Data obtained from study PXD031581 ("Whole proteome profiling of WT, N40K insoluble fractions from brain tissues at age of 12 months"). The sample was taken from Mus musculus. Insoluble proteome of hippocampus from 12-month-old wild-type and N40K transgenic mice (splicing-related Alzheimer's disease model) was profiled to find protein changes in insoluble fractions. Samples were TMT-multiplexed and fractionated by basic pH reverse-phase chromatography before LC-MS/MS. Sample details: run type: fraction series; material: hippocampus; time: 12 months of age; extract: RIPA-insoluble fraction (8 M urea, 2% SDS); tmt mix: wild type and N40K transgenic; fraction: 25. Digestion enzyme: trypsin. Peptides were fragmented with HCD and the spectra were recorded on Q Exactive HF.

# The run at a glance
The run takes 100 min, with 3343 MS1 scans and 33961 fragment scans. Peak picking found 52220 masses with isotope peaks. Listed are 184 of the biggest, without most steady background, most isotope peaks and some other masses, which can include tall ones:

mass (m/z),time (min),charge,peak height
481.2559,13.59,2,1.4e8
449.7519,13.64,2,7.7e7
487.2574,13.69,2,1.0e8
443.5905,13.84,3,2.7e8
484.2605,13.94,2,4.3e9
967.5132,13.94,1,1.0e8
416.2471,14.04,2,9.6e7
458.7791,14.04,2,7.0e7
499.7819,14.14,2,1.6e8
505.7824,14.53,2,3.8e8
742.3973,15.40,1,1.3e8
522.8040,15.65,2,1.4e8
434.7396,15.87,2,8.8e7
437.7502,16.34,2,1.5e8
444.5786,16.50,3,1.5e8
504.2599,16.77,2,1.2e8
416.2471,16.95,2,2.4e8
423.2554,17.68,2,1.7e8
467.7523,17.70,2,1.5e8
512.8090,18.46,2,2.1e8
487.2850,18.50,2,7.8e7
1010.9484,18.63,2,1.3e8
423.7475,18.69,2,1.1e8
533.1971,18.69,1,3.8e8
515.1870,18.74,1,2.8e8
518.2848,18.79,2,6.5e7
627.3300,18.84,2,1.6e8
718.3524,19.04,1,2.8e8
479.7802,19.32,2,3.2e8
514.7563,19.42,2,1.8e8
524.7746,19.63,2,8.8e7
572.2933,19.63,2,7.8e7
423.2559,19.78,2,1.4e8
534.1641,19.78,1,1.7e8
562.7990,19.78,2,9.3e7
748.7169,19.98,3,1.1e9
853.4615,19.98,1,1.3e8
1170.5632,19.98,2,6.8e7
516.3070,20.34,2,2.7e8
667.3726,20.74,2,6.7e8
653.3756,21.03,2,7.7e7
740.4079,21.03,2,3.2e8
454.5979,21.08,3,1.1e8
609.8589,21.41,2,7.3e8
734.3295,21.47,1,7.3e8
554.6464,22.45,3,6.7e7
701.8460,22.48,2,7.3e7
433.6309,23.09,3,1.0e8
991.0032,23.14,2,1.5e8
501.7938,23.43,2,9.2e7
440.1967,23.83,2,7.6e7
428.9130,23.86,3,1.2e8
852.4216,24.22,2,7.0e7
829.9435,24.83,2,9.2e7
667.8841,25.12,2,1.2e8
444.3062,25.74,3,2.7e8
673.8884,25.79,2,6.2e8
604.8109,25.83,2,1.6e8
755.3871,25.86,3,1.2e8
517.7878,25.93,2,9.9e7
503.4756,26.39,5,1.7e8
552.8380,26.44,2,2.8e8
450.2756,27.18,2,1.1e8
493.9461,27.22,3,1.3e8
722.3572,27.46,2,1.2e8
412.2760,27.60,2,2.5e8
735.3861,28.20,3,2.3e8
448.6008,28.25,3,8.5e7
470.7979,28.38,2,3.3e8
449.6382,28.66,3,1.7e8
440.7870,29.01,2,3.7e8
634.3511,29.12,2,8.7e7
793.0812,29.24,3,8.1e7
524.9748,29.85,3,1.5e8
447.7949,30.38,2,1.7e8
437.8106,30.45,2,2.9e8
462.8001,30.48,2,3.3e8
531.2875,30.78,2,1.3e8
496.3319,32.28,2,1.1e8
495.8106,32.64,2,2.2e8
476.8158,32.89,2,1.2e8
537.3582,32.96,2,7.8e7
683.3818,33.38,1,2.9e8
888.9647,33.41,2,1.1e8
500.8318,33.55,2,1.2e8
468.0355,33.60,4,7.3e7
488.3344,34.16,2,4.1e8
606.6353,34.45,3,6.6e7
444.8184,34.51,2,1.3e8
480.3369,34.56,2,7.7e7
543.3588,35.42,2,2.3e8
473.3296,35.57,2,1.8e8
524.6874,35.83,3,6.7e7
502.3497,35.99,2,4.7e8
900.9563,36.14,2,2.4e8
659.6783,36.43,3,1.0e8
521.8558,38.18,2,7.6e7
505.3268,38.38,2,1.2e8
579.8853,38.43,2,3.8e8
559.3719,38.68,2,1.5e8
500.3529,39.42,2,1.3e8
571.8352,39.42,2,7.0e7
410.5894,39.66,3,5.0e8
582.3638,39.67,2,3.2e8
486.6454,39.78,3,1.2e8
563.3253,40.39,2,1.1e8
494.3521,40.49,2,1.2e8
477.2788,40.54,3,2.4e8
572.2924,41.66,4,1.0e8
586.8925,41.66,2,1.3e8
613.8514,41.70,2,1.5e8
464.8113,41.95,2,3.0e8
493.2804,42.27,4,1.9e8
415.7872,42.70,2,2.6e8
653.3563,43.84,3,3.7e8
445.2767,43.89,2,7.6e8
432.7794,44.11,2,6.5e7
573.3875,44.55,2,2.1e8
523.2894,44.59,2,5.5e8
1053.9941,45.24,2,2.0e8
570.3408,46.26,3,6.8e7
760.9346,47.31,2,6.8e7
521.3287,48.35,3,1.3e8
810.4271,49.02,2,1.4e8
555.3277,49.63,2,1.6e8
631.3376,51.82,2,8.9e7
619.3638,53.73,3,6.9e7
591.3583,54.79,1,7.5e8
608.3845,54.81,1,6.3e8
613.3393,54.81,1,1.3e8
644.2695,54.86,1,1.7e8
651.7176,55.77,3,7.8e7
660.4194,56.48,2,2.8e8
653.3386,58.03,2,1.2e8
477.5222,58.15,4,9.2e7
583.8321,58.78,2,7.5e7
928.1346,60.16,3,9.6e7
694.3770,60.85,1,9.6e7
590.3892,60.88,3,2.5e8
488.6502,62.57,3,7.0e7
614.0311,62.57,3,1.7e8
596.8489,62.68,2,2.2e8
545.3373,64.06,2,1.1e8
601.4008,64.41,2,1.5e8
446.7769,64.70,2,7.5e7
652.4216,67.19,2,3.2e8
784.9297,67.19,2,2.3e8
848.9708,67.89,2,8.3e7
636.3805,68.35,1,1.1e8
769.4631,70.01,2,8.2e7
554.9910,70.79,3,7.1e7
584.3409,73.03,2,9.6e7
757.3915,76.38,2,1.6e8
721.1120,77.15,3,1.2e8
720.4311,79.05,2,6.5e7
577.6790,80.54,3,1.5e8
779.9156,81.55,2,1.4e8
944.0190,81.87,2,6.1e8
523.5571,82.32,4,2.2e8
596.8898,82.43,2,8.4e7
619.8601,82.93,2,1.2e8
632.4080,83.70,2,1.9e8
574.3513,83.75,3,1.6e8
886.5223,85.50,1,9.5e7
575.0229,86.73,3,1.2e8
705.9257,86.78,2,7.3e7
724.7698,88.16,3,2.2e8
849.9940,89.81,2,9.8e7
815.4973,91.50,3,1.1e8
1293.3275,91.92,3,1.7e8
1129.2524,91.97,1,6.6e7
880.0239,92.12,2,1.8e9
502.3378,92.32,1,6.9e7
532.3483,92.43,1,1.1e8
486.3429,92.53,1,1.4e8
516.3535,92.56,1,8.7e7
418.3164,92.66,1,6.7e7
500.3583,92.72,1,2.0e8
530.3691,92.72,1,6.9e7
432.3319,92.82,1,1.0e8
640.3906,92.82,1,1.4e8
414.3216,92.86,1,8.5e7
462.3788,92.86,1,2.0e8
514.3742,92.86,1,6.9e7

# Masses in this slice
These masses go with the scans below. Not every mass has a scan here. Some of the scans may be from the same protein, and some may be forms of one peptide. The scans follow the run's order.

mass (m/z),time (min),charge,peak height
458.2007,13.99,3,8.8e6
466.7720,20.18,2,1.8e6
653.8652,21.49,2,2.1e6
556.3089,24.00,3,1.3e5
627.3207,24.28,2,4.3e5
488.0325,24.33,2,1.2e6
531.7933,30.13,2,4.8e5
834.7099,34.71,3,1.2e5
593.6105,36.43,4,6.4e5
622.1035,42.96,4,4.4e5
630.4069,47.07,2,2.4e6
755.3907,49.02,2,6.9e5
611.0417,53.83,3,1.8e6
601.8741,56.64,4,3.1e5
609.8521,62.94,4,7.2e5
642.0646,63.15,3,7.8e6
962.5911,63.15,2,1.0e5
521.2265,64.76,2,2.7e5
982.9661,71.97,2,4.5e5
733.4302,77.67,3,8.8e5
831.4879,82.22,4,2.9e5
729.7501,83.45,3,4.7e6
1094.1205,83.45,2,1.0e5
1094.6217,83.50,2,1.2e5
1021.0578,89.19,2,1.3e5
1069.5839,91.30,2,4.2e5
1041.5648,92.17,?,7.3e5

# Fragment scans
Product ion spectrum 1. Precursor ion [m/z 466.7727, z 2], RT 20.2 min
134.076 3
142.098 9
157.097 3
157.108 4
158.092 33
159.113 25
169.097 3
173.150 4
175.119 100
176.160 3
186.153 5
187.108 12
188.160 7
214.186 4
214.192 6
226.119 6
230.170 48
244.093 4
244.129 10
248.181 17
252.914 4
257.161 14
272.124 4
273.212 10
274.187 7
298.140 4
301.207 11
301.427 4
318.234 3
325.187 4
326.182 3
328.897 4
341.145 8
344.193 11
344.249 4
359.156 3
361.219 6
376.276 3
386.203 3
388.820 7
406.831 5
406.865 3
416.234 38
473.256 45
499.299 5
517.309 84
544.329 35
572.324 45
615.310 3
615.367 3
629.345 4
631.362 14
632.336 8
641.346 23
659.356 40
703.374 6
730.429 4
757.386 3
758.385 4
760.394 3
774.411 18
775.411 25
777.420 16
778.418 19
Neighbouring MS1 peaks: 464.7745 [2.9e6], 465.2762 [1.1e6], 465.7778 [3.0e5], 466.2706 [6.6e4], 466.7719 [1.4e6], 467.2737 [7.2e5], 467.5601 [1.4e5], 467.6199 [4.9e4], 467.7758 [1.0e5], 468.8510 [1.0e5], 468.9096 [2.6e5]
Fragment assignments: 175.119 y1 +R; 274.187 y2 +V; 361.219 y3 +S; 517.309 y5 +GV; 632.336 y6 +D; 301.207 b1 +[TMT6plex]-A; 416.234 b2 +D; 473.256 b3 +G; 572.324 b4 +V; 659.356 b5 +S; 157.108 y1-H2O; 158.092 y1-NH3; 257.161 y2-NH3; 344.193 y3-NH3; 499.299 y5-H2O; 615.310 y6-NH3; 641.346 b5-H2O; 273.212 a1; 544.329 a4; 631.362 a5; 157.097 int(GV); 159.113 int(VS-CO); 169.097 int(VS-H2O); 187.108 int(VS); 226.119 int(GVS-H2O); 244.129 int(GVS); 272.124 int(DGV); 359.156 int(DGVS); 230.170 cleaved tag
Plausible peptides:
- [TMT6plex]-ADGVSVR (0.99)

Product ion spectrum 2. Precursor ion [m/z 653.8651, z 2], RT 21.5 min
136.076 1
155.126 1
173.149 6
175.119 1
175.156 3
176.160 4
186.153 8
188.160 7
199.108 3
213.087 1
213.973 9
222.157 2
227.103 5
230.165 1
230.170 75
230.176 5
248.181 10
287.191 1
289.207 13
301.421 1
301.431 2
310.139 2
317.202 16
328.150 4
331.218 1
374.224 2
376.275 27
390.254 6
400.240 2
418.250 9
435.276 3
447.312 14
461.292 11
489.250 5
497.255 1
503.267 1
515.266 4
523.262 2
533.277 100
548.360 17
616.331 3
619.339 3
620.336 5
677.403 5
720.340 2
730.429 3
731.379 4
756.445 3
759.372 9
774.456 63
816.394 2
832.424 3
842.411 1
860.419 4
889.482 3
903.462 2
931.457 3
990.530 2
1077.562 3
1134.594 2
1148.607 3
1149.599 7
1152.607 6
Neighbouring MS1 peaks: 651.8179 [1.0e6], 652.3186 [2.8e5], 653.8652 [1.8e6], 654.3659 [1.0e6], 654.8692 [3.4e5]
Fragment assignments: 376.275 y1 +K[TMT6plex]; 447.312 y2 +A; 548.360 y3 +T; 677.403 y4 +E; 774.456 y5 +P; 889.482 y6 +D; 990.530 y7 +T; 317.202 b1 +[TMT6plex]-S; 418.250 b2 +T; 533.277 b3 +D; 759.372 b5 +PE; 860.419 b6 +T; 931.457 b7 +A; 756.445 y5-H2O; 400.240 b2-H2O; 515.266 b3-H2O; 842.411 b6-H2O; 289.207 a1; 390.254 a2; 731.379 a5; 832.424 a6; 903.462 a7; 199.108 int(PE-CO); 213.087 int(DP); 227.103 int(PE); 310.139 int(PET-H2O); 328.150 int(PET); 230.170 cleaved tag
Plausible peptides:
- [TMT6plex]-STDPETAK[TMT6plex] (0.99)

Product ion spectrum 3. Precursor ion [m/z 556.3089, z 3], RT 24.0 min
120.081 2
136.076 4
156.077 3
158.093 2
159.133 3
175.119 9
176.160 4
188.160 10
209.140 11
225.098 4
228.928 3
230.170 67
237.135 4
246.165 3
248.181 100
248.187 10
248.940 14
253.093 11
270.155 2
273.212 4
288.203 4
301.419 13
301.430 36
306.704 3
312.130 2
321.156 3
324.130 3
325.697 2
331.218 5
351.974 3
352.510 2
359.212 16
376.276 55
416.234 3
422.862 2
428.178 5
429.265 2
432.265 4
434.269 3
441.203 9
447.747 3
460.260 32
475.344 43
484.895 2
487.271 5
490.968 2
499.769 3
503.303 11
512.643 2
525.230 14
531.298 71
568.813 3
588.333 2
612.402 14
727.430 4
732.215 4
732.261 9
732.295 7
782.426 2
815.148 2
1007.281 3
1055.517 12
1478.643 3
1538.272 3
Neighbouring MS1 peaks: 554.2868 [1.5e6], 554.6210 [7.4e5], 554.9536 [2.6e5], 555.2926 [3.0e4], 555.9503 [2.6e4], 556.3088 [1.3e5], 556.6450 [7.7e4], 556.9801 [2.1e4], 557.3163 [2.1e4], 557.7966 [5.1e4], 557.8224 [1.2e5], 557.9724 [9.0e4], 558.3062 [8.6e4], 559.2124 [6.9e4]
Fragment assignments: 376.276 y1 +K[TMT6plex]; 475.344 y2 +V; 612.402 y3 +H; 306.704 y3 2+; 727.430 y4 +D; 568.813 y9 2+; 359.212 b1 +[TMT6plex]-E; 460.260 b2 +T; 531.298 b3 +A; 782.426 b6 +PPG; 1055.517 b9 +SAD; 331.218 a1; 432.265 a2; 503.303 a3; 324.130 int(ADH); 428.178 int(PGSAD); 525.230 int(PPGSAD); 230.170 cleaved tag
Plausible peptides:
- [TMT6plex]-ETAPPGSADHVK[TMT6plex] (0.99)

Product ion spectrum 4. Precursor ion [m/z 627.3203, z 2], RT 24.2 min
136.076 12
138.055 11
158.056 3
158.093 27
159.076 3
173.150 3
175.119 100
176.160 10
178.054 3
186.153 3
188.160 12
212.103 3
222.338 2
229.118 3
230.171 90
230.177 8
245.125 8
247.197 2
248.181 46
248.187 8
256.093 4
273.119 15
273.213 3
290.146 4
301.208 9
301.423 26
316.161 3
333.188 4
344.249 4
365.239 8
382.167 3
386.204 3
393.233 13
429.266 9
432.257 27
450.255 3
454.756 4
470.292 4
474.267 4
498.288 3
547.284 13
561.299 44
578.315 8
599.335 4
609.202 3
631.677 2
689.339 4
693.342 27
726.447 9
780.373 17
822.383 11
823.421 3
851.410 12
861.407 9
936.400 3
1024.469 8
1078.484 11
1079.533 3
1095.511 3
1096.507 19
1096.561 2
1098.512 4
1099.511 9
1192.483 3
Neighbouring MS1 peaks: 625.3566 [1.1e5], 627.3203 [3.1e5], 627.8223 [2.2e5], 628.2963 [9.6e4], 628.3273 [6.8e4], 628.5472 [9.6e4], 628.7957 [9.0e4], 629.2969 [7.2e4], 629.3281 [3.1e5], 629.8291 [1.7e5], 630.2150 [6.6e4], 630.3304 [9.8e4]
Fragment assignments: 175.119 y1 +R; 290.146 y2 +D; 474.267 y4 +AL; 561.299 y5 +S; 861.407 y8 +GQD; 393.233 b1 +[TMT6plex]-Y; 450.255 b2 +G; 578.315 b3 +Q; 693.342 b4 +D; 780.373 b5 +S; 851.410 b6 +A; 158.093 y1-NH3; 273.119 y2-NH3; 386.204 y3-NH3; 365.239 a1; 823.421 a6; 159.076 int(SA); 229.118 int(LD); 136.076 immonium Y; 230.171 cleaved tag
Plausible peptides:
- [TMT6plex]-YGQDSALDR (0.99)

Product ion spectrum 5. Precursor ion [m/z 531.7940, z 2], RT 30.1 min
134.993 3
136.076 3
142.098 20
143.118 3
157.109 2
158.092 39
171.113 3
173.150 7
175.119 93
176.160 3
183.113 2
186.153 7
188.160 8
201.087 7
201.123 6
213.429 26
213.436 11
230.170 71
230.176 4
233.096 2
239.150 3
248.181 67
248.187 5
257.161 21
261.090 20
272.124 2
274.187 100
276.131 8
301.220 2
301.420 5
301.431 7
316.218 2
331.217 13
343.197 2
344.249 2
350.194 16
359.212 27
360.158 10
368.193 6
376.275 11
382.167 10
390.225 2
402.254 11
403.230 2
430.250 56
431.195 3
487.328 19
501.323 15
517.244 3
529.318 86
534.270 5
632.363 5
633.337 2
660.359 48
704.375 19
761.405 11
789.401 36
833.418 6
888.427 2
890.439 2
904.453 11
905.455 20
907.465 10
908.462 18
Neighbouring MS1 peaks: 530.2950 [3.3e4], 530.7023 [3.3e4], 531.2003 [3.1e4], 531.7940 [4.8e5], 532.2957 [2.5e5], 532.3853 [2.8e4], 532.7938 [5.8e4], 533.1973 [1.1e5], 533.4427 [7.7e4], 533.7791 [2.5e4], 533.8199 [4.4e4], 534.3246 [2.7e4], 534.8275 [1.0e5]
Fragment assignments: 175.119 y1 +R; 274.187 y2 +V; 403.230 y3 +E; 534.270 y4 +M; 633.337 y5 +V; 704.375 y6 +A; 359.212 b1 +[TMT6plex]-E; 430.250 b2 +A; 529.318 b3 +V; 660.359 b4 +M; 789.401 b5 +E; 157.109 y1-H2O; 158.092 y1-NH3; 257.161 y2-NH3; 517.244 y4-NH3; 331.217 a1; 402.254 a2; 501.323 a3; 632.363 a4; 761.405 a5; 143.118 int(AV-CO); 171.113 int(AV); 233.096 int(ME-CO); 261.090 int(ME); 360.158 int(VME); 431.195 int(AVME); 230.170 cleaved tag
Plausible peptides:
- [TMT6plex]-EAVMEVR (0.99)

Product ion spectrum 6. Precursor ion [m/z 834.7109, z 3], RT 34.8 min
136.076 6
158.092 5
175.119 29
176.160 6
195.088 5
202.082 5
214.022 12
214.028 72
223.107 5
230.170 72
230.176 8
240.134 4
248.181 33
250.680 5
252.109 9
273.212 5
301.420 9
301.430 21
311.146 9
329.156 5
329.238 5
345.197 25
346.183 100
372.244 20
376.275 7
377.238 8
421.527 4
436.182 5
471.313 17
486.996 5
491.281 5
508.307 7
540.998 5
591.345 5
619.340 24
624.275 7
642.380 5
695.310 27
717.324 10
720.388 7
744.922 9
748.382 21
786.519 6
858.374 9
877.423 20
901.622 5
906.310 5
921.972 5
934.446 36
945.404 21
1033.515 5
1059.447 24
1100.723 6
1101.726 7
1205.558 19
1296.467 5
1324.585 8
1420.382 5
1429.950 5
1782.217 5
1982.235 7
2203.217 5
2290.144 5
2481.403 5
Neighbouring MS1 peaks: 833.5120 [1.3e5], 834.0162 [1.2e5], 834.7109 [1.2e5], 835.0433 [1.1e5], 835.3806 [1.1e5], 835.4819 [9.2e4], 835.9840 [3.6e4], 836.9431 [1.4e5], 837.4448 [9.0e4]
Fragment assignments: 175.119 y1 +R; 346.183 y3 +GN; 624.275 y5 +YD; 695.310 y6 +A; 858.374 y7 +Y; 945.404 y8 +S; 1059.447 y9 +N; 377.238 b1 +[TMT6plex]-F; 491.281 b2 +N; 619.340 b3 +Q; 748.382 b4 +E; 877.423 b5 +E; 934.446 b6 +G; 1033.515 b7 +V; 1205.558 b9 +GD; 158.092 y1-NH3; 329.156 y3-NH3; 591.345 a3; 720.388 a4; 202.082 int(NS); 252.109 int(HN); 436.182 int(NSYA); 136.076 immonium Y; 230.170 cleaved tag
Plausible peptides:
- [TMT6plex]-FNQEEGVGDTHNSYAYDGNR (0.99)

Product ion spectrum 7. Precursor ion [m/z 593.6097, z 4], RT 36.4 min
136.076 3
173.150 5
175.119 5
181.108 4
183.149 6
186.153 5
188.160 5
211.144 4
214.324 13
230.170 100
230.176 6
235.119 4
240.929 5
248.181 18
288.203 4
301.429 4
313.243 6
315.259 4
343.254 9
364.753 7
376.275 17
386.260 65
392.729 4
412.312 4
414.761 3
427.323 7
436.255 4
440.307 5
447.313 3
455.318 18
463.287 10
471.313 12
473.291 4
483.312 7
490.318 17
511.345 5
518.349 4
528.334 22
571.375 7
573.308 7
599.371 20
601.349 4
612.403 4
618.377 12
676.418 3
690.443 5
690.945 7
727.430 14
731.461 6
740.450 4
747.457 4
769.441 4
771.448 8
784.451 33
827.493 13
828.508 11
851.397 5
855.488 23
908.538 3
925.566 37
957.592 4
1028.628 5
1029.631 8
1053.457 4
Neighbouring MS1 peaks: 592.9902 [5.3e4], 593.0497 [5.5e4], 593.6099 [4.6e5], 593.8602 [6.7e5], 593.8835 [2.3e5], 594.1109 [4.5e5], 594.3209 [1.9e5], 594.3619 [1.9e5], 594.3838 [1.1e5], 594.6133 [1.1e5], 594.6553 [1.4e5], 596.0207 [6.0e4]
Fragment assignments: 376.275 y1 +K[TMT6plex]; 490.318 y2 +N; 618.377 y3 +Q; 731.461 y4 +L; 828.508 y5 +P; 414.761 y5 2+; 925.566 y6 +P; 463.287 y6 2+; 690.443 y8 2+ +PK[TMT6plex]; 343.254 b1 +[TMT6plex]-L; 471.313 b2 +Q; 528.334 b3 +G; 599.371 b4 +A; 727.430 b5 +Q; 784.451 b6 +G; 855.488 b7 +A; 473.291 y2-NH3; 601.349 y3-NH3; 908.538 y6-NH3; 315.259 a1; 571.375 a4; 827.493 a7; 436.255 int(PPLQ); 230.170 cleaved tag; 690.945 y8 2+ isotope
Plausible peptides:
- [TMT6plex]-LQGAQGAHPK[TMT6plex]PPLQNK[TMT6plex] (0.99)

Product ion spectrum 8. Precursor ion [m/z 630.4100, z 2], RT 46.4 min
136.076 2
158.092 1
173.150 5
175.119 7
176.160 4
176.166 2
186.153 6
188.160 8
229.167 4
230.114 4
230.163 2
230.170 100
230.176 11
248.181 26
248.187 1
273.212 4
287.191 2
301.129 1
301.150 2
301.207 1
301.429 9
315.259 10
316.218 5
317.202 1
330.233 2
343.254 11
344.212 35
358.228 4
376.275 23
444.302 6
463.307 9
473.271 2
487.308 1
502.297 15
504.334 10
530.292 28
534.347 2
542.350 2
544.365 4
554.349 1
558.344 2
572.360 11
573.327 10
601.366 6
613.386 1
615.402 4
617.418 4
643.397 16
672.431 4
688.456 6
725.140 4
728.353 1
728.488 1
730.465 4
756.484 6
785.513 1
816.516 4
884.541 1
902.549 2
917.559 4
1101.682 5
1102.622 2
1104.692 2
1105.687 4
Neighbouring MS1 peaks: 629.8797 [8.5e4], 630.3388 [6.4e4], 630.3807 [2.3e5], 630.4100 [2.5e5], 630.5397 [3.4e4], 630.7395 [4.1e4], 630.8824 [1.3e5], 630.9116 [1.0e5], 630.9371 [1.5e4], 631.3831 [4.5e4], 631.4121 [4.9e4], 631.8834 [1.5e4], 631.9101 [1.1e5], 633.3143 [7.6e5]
Fragment assignments: 376.275 y1 +K[TMT6plex]; 504.334 y2 +Q; 617.418 y3 +L; 688.456 y4 +A; 816.516 y5 +Q; 917.559 y6 +T; 343.254 b1 +[TMT6plex]-I; 444.302 b2 +T; 572.360 b3 +Q; 643.397 b4 +A; 756.484 b5 +L; 884.541 b6 +Q; 487.308 y2-NH3; 554.349 b3-H2O; 315.259 a1; 544.365 a3; 615.402 a4; 728.488 a5; 301.150 int(TQA); 230.170 cleaved tag
Plausible peptides:
- [TMT6plex]-ITQALQK[TMT6plex] (0.75)
- [TMT6plex]-LTQAIQK[TMT6plex] (0.10)
- [TMT6plex]-LTQALQK[TMT6plex] (0.10)
Leucine and isoleucine cannot be told apart here.

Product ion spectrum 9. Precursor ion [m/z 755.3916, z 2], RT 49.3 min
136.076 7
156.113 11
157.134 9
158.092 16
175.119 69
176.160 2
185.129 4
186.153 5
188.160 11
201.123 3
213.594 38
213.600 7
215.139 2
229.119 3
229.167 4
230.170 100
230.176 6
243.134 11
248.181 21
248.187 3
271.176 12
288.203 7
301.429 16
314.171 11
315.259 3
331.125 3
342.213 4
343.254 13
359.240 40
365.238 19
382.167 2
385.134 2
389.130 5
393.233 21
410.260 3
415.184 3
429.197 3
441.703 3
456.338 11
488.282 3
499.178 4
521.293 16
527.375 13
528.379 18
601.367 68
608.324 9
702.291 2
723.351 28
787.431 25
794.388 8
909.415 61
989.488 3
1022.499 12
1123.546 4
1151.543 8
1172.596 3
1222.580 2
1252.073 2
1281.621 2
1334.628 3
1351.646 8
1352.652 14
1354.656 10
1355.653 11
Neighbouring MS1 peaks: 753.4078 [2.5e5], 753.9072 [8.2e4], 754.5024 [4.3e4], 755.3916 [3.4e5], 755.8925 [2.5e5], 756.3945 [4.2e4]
Fragment assignments: 175.119 y1 +R; 288.203 y2 +L; 359.240 y3 +A; 488.282 y4 +E; 601.367 y5 +L; 787.431 y7 +AD; 989.488 y9 +SD; 393.233 b1 +[TMT6plex]-Y; 521.293 b2 +Q; 608.324 b3 +S; 723.351 b4 +D; 794.388 b5 +A; 909.415 b6 +D; 1022.499 b7 +L; 1151.543 b8 +E; 1222.580 b9 +A; 158.092 y1-NH3; 271.176 y2-NH3; 342.213 y3-NH3; 365.238 a1; 1123.546 a8; 157.134 int(AL-CO); 185.129 int(AL); 201.123 int(DL-CO); 215.139 int(LE-CO); 229.119 int(DL); 243.134 int(LE); 314.171 int(LEA); 331.125 int(QSD); 389.130 int(SDAD); 415.184 int(DADL); 429.197 int(ADLE); 136.076 immonium Y; 230.170 cleaved tag
Plausible peptides:
- [TMT6plex]-YQSDADLEALR (0.99)

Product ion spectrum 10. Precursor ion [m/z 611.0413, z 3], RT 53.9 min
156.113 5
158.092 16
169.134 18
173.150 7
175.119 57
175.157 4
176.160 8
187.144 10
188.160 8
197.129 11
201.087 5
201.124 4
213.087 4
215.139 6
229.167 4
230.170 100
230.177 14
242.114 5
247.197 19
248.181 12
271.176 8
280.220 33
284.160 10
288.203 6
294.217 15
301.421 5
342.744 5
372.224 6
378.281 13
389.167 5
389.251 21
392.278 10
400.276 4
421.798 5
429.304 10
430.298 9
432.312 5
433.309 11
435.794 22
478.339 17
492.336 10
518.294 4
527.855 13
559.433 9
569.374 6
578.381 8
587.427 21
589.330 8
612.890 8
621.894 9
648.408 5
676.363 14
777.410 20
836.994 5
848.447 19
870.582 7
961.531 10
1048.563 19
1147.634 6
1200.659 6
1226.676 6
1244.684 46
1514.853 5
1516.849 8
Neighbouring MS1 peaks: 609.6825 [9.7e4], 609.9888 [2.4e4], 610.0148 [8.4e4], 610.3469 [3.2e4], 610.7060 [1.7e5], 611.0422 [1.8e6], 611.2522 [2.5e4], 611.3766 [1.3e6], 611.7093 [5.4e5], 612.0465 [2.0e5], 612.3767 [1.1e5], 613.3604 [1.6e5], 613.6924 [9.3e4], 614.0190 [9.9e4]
Fragment assignments: 175.119 y1 +R; 288.203 y2 +L; 389.251 y3 +T; 518.294 y4 +E; 589.330 y5 +A; 676.363 y6 +S; 777.410 y7 +T; 848.447 y8 +A; 961.531 y9 +L; 1048.563 y10 +S; 1147.634 y11 +V; 1244.684 y12 +P; 587.427 b1 +[TMT6plex]-K[TMT6plex]; 294.217 b1 2+; 342.744 b2 2+ +P; 392.278 b3 2+ +V; 870.582 b4 +S; 435.794 b4 2+; 492.336 b5 2+ +L; 527.855 b6 2+ +A; 578.381 b7 2+ +T; 621.894 b8 2+ +S; 158.092 y1-NH3; 271.176 y2-NH3; 372.224 y3-NH3; 1226.676 y12-H2O; 569.374 b7-H2O 2+; 612.890 b8-H2O 2+; 648.408 b9-H2O 2+; 559.433 a1; 169.134 int(PV-CO); 187.144 int(TL-CO); 197.129 int(PV); 201.087 int(AE); 201.124 int(SL); 215.139 int(TL); 284.160 int(PVS); 389.167 int(TSAE); 230.170 cleaved tag
Plausible peptides:
- [TMT6plex]-K[TMT6plex]PVSLATSAETLR (0.99)

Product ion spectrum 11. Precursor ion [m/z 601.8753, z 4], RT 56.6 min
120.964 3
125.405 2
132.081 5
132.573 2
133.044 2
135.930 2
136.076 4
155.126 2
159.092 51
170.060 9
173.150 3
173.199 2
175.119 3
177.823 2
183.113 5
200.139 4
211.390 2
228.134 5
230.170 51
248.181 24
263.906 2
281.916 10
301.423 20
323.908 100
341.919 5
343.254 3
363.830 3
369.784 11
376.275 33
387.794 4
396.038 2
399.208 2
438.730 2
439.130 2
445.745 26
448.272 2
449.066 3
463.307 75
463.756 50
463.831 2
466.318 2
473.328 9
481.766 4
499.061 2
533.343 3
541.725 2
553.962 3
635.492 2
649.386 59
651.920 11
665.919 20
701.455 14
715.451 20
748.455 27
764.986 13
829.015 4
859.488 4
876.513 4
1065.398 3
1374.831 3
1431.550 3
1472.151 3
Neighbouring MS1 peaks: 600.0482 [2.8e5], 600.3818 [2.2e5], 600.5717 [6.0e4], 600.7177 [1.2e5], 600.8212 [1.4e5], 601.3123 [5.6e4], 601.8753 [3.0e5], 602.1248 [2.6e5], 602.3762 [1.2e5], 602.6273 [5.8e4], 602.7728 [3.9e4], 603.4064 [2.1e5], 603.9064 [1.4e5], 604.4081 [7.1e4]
Fragment assignments: 376.275 y1 +K[TMT6plex]; 463.307 y2 +S; 649.386 y3 +W; 748.455 y4 +V; 876.513 y5 +Q; 665.919 b5 2+; 715.451 b6 2+ +V; 764.986 b7 2+ +V; 829.015 b8 2+ +Q; 859.488 y5-NH3; 200.139 int(QV-CO); 228.134 int(QV); 159.092 immonium W; 230.170 cleaved tag
Plausible peptides:
- [TMT6plex]-K[TMT6plex]K[TMT6plex]EEQVVQVWSK[TMT6plex] (0.99)

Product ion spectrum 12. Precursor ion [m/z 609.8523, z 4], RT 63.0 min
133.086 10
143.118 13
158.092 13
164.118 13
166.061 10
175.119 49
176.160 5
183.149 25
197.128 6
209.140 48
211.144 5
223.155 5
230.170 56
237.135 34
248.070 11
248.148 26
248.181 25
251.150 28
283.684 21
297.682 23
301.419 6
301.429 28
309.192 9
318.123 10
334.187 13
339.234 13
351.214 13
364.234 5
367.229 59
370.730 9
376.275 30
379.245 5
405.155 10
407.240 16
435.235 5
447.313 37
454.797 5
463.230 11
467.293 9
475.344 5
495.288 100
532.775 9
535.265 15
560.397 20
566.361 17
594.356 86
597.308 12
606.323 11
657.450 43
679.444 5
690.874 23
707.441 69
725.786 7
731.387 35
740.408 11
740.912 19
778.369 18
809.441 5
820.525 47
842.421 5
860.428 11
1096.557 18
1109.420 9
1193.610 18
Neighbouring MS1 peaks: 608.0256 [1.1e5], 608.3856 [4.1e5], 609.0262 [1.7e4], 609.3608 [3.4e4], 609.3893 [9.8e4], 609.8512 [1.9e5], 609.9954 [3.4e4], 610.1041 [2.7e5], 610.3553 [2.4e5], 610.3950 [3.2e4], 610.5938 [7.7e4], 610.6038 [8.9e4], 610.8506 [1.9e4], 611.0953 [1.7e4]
Fragment assignments: 175.119 y1 +R; 535.265 y4 +LSC[Carbamidomethyl]; 731.387 y6 +PV; 860.428 y7 +E; 690.874 y12 2+; 740.408 y13 2+ +V; 367.229 b1 +[TMT6plex]-H; 495.288 b2 +Q; 248.148 b2 2+; 594.356 b3 +V; 297.682 b3 2+; 707.441 b4 +L; 820.525 b5 +L; 158.092 y1-NH3; 318.123 y2-NH3; 405.155 y3-NH3; 842.421 y7-H2O; 1096.557 y9-NH3; 1193.610 y10-NH3; 597.308 y10-NH3 2+; 339.234 a1; 467.293 a2; 566.361 a3; 679.444 a4; 183.149 int(LP-CO); 197.128 int(PV); 209.140 int(HV-CO); 211.144 int(LP); 223.155 int(LH-CO); 237.135 int(HV); 248.070 int(SC[Carbamidomethyl]); 251.150 int(LH); 351.214 int(PPR); 364.234 int(LLH); 407.240 int(LHVG); 230.170 cleaved tag; 740.912 y13 2+ isotope
Plausible peptides:
- [TMT6plex]-HQVLLHVGLPPREPVLSC[Carbamidomethyl]R (0.99)

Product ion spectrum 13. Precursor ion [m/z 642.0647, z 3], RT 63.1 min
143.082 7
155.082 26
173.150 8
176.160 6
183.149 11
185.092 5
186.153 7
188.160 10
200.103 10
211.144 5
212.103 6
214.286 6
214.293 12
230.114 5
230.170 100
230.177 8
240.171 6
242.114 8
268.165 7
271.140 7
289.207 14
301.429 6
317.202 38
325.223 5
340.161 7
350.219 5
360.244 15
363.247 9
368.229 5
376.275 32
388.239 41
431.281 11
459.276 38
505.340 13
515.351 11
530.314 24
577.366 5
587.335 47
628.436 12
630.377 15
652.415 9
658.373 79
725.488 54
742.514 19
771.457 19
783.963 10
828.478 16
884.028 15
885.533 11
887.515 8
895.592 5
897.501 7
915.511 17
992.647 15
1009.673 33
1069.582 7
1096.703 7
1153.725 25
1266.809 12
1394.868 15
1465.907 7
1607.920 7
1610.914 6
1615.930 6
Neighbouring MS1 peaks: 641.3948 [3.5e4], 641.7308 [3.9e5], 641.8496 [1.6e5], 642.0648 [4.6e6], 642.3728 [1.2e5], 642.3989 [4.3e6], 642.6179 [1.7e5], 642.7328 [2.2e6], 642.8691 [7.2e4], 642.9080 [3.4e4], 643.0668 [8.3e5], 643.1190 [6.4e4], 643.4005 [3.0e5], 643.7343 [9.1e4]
Fragment assignments: 376.275 y1 +K[TMT6plex]; 742.514 y4 +PLR; 1009.673 y7 +PGL; 505.340 y7 2+; 1096.703 y8 +S; 1153.725 y9 +G; 577.366 y9 2+; 1266.809 y10 +L; 1394.868 y12 +GA; 1465.907 y13 +A; 317.202 b1 +[TMT6plex]-S; 388.239 b2 +A; 459.276 b3 +A; 530.314 b4 +A; 587.335 b5 +G; 658.373 b6 +A; 771.457 b7 +L; 828.478 b8 +G; 915.511 b9 +S; 1069.582 b11 +PG; 515.351 y2-NH3; 628.436 y3-NH3; 725.488 y4-NH3; 363.247 y4-NH3 2+; 895.592 y6-NH3; 992.647 y7-NH3; 897.501 b9-H2O; 289.207 a1; 360.244 a2; 431.281 a3; 630.377 a6; 887.515 a9; 143.082 int(AA); 155.082 int(PG); 183.149 int(LP-CO); 185.092 int(SP); 200.103 int(AAG); 211.144 int(LP); 242.114 int(GSP); 268.165 int(PGL); 271.140 int(AAAG); 230.170 cleaved tag
Plausible peptides:
- [TMT6plex]-SAAAGALGSPGLPLRK[TMT6plex] (0.99)

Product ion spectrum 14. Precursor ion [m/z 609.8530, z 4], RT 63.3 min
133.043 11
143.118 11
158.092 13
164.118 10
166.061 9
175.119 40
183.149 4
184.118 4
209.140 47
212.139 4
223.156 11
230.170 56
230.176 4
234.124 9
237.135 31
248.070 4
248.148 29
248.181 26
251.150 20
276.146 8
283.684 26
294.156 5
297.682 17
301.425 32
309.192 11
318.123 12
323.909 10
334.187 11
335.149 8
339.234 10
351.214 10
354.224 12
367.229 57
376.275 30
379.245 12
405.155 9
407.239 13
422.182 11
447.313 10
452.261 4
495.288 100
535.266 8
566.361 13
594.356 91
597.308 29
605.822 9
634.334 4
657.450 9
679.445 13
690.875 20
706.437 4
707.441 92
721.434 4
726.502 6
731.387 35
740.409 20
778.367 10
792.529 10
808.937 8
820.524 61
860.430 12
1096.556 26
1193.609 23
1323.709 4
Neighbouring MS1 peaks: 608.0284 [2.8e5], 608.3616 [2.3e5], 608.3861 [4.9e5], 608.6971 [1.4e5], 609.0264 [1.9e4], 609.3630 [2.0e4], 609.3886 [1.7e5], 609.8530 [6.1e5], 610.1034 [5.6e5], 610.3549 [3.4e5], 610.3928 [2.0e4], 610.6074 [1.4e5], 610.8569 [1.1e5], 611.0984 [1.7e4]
The same precursor as scan 12 and at about the same time. Recurring here: that scan's b4, b5, y1, y4, y6, y7, y12 2+ and y13 2+.
Fragment assignments: 175.119 y1 +R; 335.149 y2 +C[Carbamidomethyl]; 422.182 y3 +S; 535.266 y4 +L; 634.334 y5 +V; 731.387 y6 +P; 860.430 y7 +E; 605.822 y10 2+ +PPR; 1323.709 y11 +L; 690.875 y12 2+ +G; 740.409 y13 2+ +V; 808.937 y14 2+ +H; 367.229 b1 +[TMT6plex]-H; 184.118 b1 2+; 495.288 b2 +Q; 248.148 b2 2+; 594.356 b3 +V; 297.682 b3 2+; 707.441 b4 +L; 354.224 b4 2+; 820.524 b5 +L; 158.092 y1-NH3; 318.123 y2-NH3; 405.155 y3-NH3; 1096.556 y9-NH3; 1193.609 y10-NH3; 597.308 y10-NH3 2+; 339.234 a1; 566.361 a3; 679.445 a4; 792.529 a5; 209.140 int(HV-CO); 223.156 int(LH-CO); 237.135 int(HV); 248.070 int(SC[Carbamidomethyl]); 251.150 int(LH); 294.156 int(HVG); 351.214 int(PPR); 407.239 int(LHVG); 133.043 immonium C(cam); 230.170 cleaved tag
Plausible peptides:
- [TMT6plex]-HQVLLHVGLPPREPVLSC[Carbamidomethyl]R (0.99)

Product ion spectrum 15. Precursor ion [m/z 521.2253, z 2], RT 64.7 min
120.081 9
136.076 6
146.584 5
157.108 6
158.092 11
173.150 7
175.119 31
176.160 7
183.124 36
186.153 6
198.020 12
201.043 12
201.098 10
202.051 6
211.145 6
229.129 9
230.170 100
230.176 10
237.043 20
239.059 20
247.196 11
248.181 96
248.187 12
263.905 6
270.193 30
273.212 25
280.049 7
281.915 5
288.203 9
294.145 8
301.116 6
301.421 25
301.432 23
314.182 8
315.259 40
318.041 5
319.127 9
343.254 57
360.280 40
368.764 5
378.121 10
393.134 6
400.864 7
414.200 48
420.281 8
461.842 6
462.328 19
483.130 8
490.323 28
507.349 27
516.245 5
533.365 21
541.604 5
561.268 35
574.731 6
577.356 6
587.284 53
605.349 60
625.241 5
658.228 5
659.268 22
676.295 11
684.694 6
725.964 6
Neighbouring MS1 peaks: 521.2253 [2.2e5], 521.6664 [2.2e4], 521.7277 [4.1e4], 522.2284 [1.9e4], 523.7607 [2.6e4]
Fragment assignments: none
Plausible peptides: none found

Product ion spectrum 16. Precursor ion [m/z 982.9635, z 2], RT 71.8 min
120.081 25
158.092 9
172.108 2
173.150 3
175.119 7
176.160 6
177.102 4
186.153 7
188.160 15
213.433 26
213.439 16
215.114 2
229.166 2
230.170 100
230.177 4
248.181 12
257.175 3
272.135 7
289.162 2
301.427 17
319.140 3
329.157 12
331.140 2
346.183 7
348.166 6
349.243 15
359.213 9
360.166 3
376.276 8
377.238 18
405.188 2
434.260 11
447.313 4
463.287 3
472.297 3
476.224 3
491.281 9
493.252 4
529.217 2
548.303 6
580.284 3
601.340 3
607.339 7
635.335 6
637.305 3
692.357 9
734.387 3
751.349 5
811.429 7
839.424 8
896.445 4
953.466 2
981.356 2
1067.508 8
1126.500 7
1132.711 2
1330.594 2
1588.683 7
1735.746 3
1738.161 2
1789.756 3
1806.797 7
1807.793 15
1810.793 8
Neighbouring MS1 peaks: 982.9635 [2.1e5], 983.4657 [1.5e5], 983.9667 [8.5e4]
Fragment assignments: 175.119 y1 +R; 289.162 y3 +GG; 346.183 y4 +G; 493.252 y5 +F; 580.284 y6 +S; 637.305 y7 +G; 751.349 y9 +GG; 1126.500 y14; 1330.594 y16 +GF; 1588.683 y20; 377.238 b1 +[TMT6plex]-F; 434.260 b2 +G; 491.281 b3 +G; 548.303 b4 +G; 635.335 b5 +S; 692.357 b6 +G; 839.424 b7 +F; 896.445 b8 +G; 953.466 b9 +G; 1067.508 b11 +GG; 158.092 y1-NH3; 215.114 y2-NH3; 272.135 y3-NH3; 329.157 y4-NH3; 476.224 y5-NH3; 349.243 a1; 463.287 a3; 607.339 a5; 811.429 a7; 319.140 int(GFGG); 120.081 immonium F; 230.170 cleaved tag
Plausible peptides:
- [TMT6plex]-FGGGSGFGGGGFGGGSFGGGR (0.99)

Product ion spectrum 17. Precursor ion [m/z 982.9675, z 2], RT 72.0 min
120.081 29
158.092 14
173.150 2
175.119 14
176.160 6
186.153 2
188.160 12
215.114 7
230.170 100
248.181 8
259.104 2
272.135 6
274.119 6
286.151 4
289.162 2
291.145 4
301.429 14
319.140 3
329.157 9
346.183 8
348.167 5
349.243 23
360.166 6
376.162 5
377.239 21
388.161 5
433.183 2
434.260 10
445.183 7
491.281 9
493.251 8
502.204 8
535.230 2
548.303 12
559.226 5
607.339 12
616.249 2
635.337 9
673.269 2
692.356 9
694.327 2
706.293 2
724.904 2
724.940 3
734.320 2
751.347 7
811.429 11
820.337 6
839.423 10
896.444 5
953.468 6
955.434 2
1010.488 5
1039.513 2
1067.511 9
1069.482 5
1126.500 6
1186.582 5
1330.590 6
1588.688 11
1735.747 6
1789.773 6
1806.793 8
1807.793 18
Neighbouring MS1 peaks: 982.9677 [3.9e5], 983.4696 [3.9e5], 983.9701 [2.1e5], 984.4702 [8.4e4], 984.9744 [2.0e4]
Same precursor as scan 16 and at about the same time. Recurring here: scan 16's y1, y3, y4, y5, y9, y14, y16 and y20.
Fragment assignments: 175.119 y1 +R; 289.162 y3 +GG; 346.183 y4 +G; 493.251 y5 +F; 694.327 y8 +GGS; 751.347 y9 +G; 955.434 y11 +GF; 1069.482 y13 +GG; 1126.500 y14 +G; 1330.590 y16 +GF; 1588.688 y20; 377.239 b1 +[TMT6plex]-F; 434.260 b2 +G; 491.281 b3 +G; 548.303 b4 +G; 635.337 b5 +S; 692.356 b6 +G; 839.423 b7 +F; 896.444 b8 +G; 953.468 b9 +G; 1010.488 b10 +G; 1067.511 b11 +G; 158.092 y1-NH3; 215.114 y2-NH3; 272.135 y3-NH3; 329.157 y4-NH3; 734.320 y9-NH3; 349.243 a1; 607.339 a5; 811.429 a7; 1039.513 a11; 259.104 int(GGGS); 319.140 int(GFGG); 120.081 immonium F; 230.170 cleaved tag
Plausible peptides:
- [TMT6plex]-FGGGSGFGGGGFGGGSFGGGR (0.99)

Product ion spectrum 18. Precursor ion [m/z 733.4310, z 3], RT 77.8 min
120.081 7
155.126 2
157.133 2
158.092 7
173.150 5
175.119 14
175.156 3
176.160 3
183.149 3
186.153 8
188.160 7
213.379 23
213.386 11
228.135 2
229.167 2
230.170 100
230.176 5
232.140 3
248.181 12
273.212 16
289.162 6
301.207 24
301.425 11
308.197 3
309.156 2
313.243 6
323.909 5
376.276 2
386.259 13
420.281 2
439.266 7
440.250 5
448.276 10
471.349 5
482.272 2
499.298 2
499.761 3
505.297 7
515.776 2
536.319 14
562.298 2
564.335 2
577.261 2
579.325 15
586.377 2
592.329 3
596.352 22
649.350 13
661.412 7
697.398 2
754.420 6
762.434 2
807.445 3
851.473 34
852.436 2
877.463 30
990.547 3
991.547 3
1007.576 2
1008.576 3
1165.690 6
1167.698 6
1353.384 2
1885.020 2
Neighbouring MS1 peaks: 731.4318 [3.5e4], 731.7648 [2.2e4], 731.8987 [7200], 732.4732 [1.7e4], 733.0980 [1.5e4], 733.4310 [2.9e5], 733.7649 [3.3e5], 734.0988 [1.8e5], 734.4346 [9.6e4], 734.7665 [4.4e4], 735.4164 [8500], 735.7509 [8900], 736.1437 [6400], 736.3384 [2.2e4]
Fragment assignments: 175.119 y1 +R; 232.140 y2 +G; 289.162 y3 +G; 499.298 y5 +PI; 596.352 y6 +P; 697.398 y7 +T; 754.420 y8 +G; 851.473 y9 +P; 661.412 y11 2+ +IK[TMT6plex]; 301.207 b1 +[TMT6plex]-A; 448.276 b2 +F; 505.297 b3 +G; 592.329 b4 +S; 649.350 b5 +G; 762.434 b6 +I; 877.463 b7 +D; 990.547 b8 +I; 158.092 y1-NH3; 482.272 y5-NH3; 579.325 y6-NH3; 273.212 a1; 420.281 a2; 564.335 a4; 228.135 int(IGG); 308.197 int(PPI); 471.349 int(IK[TMT6plex]); 586.377 int(DIK[TMT6plex]); 120.081 immonium F; 230.170 cleaved tag; 991.547 b8 isotope
Plausible peptides:
- [TMT6plex]-AFGSGIDIK[TMT6plex]PGTPPIGGR (0.99)

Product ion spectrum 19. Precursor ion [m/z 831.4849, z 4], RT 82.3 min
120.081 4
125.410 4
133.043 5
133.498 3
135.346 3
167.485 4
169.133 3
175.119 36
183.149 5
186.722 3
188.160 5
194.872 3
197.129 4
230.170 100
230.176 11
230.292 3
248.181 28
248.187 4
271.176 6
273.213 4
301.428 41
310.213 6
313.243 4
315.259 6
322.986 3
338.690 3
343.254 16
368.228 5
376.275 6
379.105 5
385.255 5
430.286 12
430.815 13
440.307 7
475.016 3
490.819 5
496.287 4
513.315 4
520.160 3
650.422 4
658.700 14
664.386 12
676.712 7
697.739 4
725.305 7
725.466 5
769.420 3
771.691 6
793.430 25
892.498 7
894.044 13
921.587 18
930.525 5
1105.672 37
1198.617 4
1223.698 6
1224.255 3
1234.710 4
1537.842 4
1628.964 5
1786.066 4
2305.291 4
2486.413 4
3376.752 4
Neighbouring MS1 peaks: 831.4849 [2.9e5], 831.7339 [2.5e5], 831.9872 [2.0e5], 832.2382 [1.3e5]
Fragment assignments: 175.119 y1 +R; 385.255 y3 +PL; 513.315 y4 +Q; 725.466 y6 +LV; 921.587 y8 +PV; 1105.672 y10 +PS; 1234.710 y11 +E; 1786.066 y14 +PPK[TMT6plex]; 343.254 b1 +[TMT6plex]-L; 430.286 b2 +S; 664.386 b4 +YA; 793.430 b5 +E; 892.498 b6 +V; 1537.842 b9 +C[Carbamidomethyl]QK[TMT6plex]; 769.420 b9 2+; 271.176 y2-NH3; 368.228 y3-NH3; 496.287 y4-NH3; 315.259 a1; 310.213 int(PVL); 133.043 immonium C(cam); 230.170 cleaved tag
Plausible peptides:
- [TMT6plex]-LSYAEVC[Carbamidomethyl]QK[TMT6plex]PPK[TMT6plex]EPSPVLVQPLR (0.99)

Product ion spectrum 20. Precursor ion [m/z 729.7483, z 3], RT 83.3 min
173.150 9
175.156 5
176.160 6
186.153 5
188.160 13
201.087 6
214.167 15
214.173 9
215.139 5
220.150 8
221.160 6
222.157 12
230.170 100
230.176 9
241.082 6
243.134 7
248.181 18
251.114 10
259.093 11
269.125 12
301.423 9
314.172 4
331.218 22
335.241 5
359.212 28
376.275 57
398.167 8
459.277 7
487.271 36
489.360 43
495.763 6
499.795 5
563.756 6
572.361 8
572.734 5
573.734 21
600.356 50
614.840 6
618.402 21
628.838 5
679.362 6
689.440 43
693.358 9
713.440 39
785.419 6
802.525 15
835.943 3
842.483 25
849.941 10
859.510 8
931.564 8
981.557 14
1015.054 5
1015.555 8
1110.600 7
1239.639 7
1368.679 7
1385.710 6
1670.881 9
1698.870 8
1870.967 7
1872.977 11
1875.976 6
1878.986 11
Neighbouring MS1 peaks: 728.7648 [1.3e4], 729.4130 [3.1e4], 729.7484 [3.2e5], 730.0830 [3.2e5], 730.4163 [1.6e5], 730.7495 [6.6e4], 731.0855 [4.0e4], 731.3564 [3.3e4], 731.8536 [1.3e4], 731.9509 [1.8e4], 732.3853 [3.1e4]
Fragment assignments: 376.275 y1 +K[TMT6plex]; 489.360 y2 +L; 618.402 y3 +E; 689.440 y4 +A; 802.525 y5 +I; 931.564 y6 +E; 359.212 b1 +[TMT6plex]-E; 487.271 b2 +Q; 600.356 b3 +L; 713.440 b4 +L; 842.483 b5 +E; 499.795 b6 2+ +R; 628.838 b8 2+ +EE; 1385.710 b9 +E; 693.358 b9 2+; 785.419 b11 2+ +IA; 1698.870 b12 +E; 849.941 b12 2+; 981.557 b6-NH3; 1110.600 b7-NH3; 1239.639 b8-NH3; 1368.679 b9-NH3; 331.218 a1; 459.277 a2; 572.361 a3; 1670.881 a12; 201.087 int(AE); 215.139 int(LE-CO); 241.082 int(EE-H2O); 243.134 int(LE); 259.093 int(EE); 314.172 int(EIA); 230.170 cleaved tag
Plausible peptides:
- [TMT6plex]-EQLLEREEEIAELK[TMT6plex] (0.99)

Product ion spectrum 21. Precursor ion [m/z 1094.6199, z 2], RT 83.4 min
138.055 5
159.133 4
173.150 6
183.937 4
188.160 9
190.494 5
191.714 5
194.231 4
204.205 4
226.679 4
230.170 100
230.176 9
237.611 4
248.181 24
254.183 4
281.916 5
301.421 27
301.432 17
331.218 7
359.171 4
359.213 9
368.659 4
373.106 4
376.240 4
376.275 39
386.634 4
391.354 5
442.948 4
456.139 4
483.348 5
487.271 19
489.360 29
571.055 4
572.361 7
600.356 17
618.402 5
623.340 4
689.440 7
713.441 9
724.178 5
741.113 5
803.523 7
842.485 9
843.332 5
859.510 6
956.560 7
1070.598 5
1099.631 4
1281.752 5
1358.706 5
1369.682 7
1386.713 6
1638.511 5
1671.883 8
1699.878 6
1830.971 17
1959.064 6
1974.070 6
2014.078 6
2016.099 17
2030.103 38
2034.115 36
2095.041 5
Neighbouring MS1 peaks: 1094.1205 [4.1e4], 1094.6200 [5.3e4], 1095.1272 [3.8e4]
Fragment assignments: 376.275 y1 +K[TMT6plex]; 489.360 y2 +L; 618.402 y3 +E; 689.440 y4 +A; 359.213 b1 +[TMT6plex]-E; 487.271 b2 +Q; 600.356 b3 +L; 713.441 b4 +L; 842.485 b5 +E; 331.218 a1; 572.361 a3; 230.170 cleaved tag
Plausible peptides:
- [TMT6plex]-EQLLEREEEIAELK[TMT6plex] via the M+1 peak (0.99)

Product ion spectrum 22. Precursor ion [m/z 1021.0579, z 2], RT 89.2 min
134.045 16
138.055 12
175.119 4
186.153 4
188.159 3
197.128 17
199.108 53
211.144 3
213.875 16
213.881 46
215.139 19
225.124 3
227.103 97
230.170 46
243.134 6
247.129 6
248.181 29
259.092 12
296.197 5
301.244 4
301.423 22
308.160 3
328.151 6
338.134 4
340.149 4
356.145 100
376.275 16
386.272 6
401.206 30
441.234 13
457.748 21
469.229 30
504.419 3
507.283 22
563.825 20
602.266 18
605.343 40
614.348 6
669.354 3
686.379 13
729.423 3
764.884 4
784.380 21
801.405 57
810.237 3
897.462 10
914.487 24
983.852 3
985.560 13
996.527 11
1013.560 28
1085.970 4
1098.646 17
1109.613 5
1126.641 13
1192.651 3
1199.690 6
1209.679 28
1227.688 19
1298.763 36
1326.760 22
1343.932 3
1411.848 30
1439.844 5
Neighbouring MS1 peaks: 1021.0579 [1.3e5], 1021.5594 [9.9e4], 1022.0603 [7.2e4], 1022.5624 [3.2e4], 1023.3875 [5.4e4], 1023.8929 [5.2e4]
Fragment assignments: 134.045 y1 +D; 247.129 y2 +I; 602.266 y5 +PEE; 386.272 b1 +[TMT6plex]-R; 686.379 b4 +GNE; 801.405 b5 +D; 914.487 b6 +I; 1013.560 b7 +V; 1126.641 b8 +I; 563.825 b8 2+; 1227.688 b9 +T; 614.348 b9 2+; 1326.760 b10 +V; 1439.844 b11 +I; 669.354 b4-NH3; 784.380 b5-NH3; 897.462 b6-NH3; 996.527 b7-NH3; 1109.613 b8-NH3; 1209.679 b9-H2O; 605.343 b9-H2O 2+; 985.560 a7; 1098.646 a8; 1199.690 a9; 1298.763 a10; 1411.848 a11; 338.134 int(PEE-H2O); 356.145 int(PEE); 469.229 int(IPEE); 230.170 cleaved tag
Plausible peptides:
- [TMT6plex]-RGNEDIVITVIPEEID (0.99)

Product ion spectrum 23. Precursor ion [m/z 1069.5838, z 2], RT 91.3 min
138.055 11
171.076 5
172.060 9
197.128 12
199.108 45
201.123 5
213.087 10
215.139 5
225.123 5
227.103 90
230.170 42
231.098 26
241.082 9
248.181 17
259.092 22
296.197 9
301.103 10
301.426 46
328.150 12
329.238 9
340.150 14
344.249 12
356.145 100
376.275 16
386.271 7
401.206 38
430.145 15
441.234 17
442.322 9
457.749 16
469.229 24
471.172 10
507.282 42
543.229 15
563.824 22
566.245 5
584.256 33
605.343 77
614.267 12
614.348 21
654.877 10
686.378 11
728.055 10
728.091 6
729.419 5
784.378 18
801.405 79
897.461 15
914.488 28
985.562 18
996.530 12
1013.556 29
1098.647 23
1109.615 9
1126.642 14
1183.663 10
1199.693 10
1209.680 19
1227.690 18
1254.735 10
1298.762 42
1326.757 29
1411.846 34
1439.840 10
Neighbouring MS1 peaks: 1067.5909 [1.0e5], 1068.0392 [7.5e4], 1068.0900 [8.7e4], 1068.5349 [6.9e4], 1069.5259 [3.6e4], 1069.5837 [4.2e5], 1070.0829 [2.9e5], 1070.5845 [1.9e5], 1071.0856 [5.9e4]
Against scan 22, this peptide measures about 97.05 Da heavier. The peaks in common include scan 22's b6, b7, b8, b8 2+, b9, b9 2+, b10 and b11. Moved by the same mass: scan 22's y1 to 231.098 (y2 here).
Fragment assignments: 231.098 y2 +DP; 386.271 b1 +[TMT6plex]-R; 686.378 b4 +GNE; 801.405 b5 +D; 914.488 b6 +I; 1013.556 b7 +V; 1126.642 b8 +I; 563.824 b8 2+; 1227.690 b9 +T; 614.348 b9 2+; 1326.757 b10 +V; 1439.840 b11 +I; 213.087 y2-H2O; 584.256 y5-H2O; 784.378 b5-NH3; 897.461 b6-NH3; 996.530 b7-NH3; 1109.615 b8-NH3; 1209.680 b9-H2O; 605.343 b9-H2O 2+; 654.877 b10-H2O 2+; 985.562 a7; 1098.647 a8; 1199.693 a9; 1298.762 a10; 1411.846 a11; 356.145 int(PEE); 469.229 int(IPEE); 230.170 cleaved tag
Plausible peptides:
- [TMT6plex]-RGNEDIVITVIPEEIDP (0.99)

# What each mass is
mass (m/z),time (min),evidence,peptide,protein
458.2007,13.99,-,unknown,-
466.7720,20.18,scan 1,[TMT6plex]-ADGVSVR,Ppfia3
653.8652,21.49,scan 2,[TMT6plex]-STDPETAK[TMT6plex],Prrc2c
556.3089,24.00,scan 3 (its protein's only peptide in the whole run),[TMT6plex]-ETAPPGSADHVK[TMT6plex],Cgn (rests on one peptide)
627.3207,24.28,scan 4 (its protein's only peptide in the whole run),[TMT6plex]-YGQDSALDR,Eral1 (rests on one peptide)
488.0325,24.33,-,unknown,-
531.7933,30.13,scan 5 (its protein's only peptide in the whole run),[TMT6plex]-EAVMEVR,Scfd2 (rests on one peptide)
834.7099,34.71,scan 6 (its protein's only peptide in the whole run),[TMT6plex]-FNQEEGVGDTHNSYAYDGNR,Rnf123 (rests on one peptide)
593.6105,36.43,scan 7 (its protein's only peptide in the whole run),[TMT6plex]-LQGAQGAHPK[TMT6plex]PPLQNK[TMT6plex],Cgnl1 (rests on one peptide)
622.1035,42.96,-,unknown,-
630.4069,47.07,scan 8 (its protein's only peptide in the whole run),[TMT6plex]-ITQALQK[TMT6plex] (I or L uncertain),Fcho2 (or a close relative) (rests on one peptide)
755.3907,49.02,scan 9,[TMT6plex]-YQSDADLEALR,Ppp1r13b
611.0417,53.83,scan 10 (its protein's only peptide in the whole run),[TMT6plex]-K[TMT6plex]PVSLATSAETLR,Epb41l4b (rests on one peptide)
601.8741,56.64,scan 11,[TMT6plex]-K[TMT6plex]K[TMT6plex]EEQVVQVWSK[TMT6plex],Prrc2c
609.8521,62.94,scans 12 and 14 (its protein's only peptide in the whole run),[TMT6plex]-HQVLLHVGLPPREPVLSC[Carbamidomethyl]R,Cntfr (rests on one peptide)
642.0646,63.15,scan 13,[TMT6plex]-SAAAGALGSPGLPLRK[TMT6plex],Ppfia3
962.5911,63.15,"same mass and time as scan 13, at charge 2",[TMT6plex]-SAAAGALGSPGLPLRK[TMT6plex],Ppfia3
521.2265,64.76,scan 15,unknown,-
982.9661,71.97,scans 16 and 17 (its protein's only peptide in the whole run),[TMT6plex]-FGGGSGFGGGGFGGGSFGGGR,"Krt2 (or a close relative), a contaminant (rests on one peptide)"
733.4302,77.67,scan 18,[TMT6plex]-AFGSGIDIK[TMT6plex]PGTPPIGGR,Prrc2c
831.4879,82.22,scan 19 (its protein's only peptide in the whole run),[TMT6plex]-LSYAEVC[Carbamidomethyl]QK[TMT6plex]PPK[TMT6plex]EPSPVLVQPLR,Larp4 (rests on one peptide)
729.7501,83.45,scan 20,[TMT6plex]-EQLLEREEEIAELK[TMT6plex],Ppfia3
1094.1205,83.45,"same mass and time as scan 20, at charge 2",[TMT6plex]-EQLLEREEEIAELK[TMT6plex],Ppfia3
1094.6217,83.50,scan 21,[TMT6plex]-EQLLEREEEIAELK[TMT6plex] via the M+1 peak,Ppfia3
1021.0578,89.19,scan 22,[TMT6plex]-RGNEDIVITVIPEEID,Htra1
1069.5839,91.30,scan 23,[TMT6plex]-RGNEDIVITVIPEEIDP,Htra1
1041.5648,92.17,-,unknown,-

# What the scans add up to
- Scans 1, 13, 20 and 21: 3 peptides of Liprin-alpha-3 (Ppfia3, P60469). These scans cover residues 94-107, 1156-1171 and 1184-1190 of its 1194 residues.
- Scans 2, 11 and 18: 3 peptides of Protein PRRC2C (Prrc2c, Q3TLH4). These scans cover residues 1673-1684, 2101-2108 and 2614-2631 of its 2846 residues.
- Scans 22 and 23: 2 peptides of Serine protease HTRA1 (Htra1, Q9R118). These scans cover residues 464-480 of its 480 residues.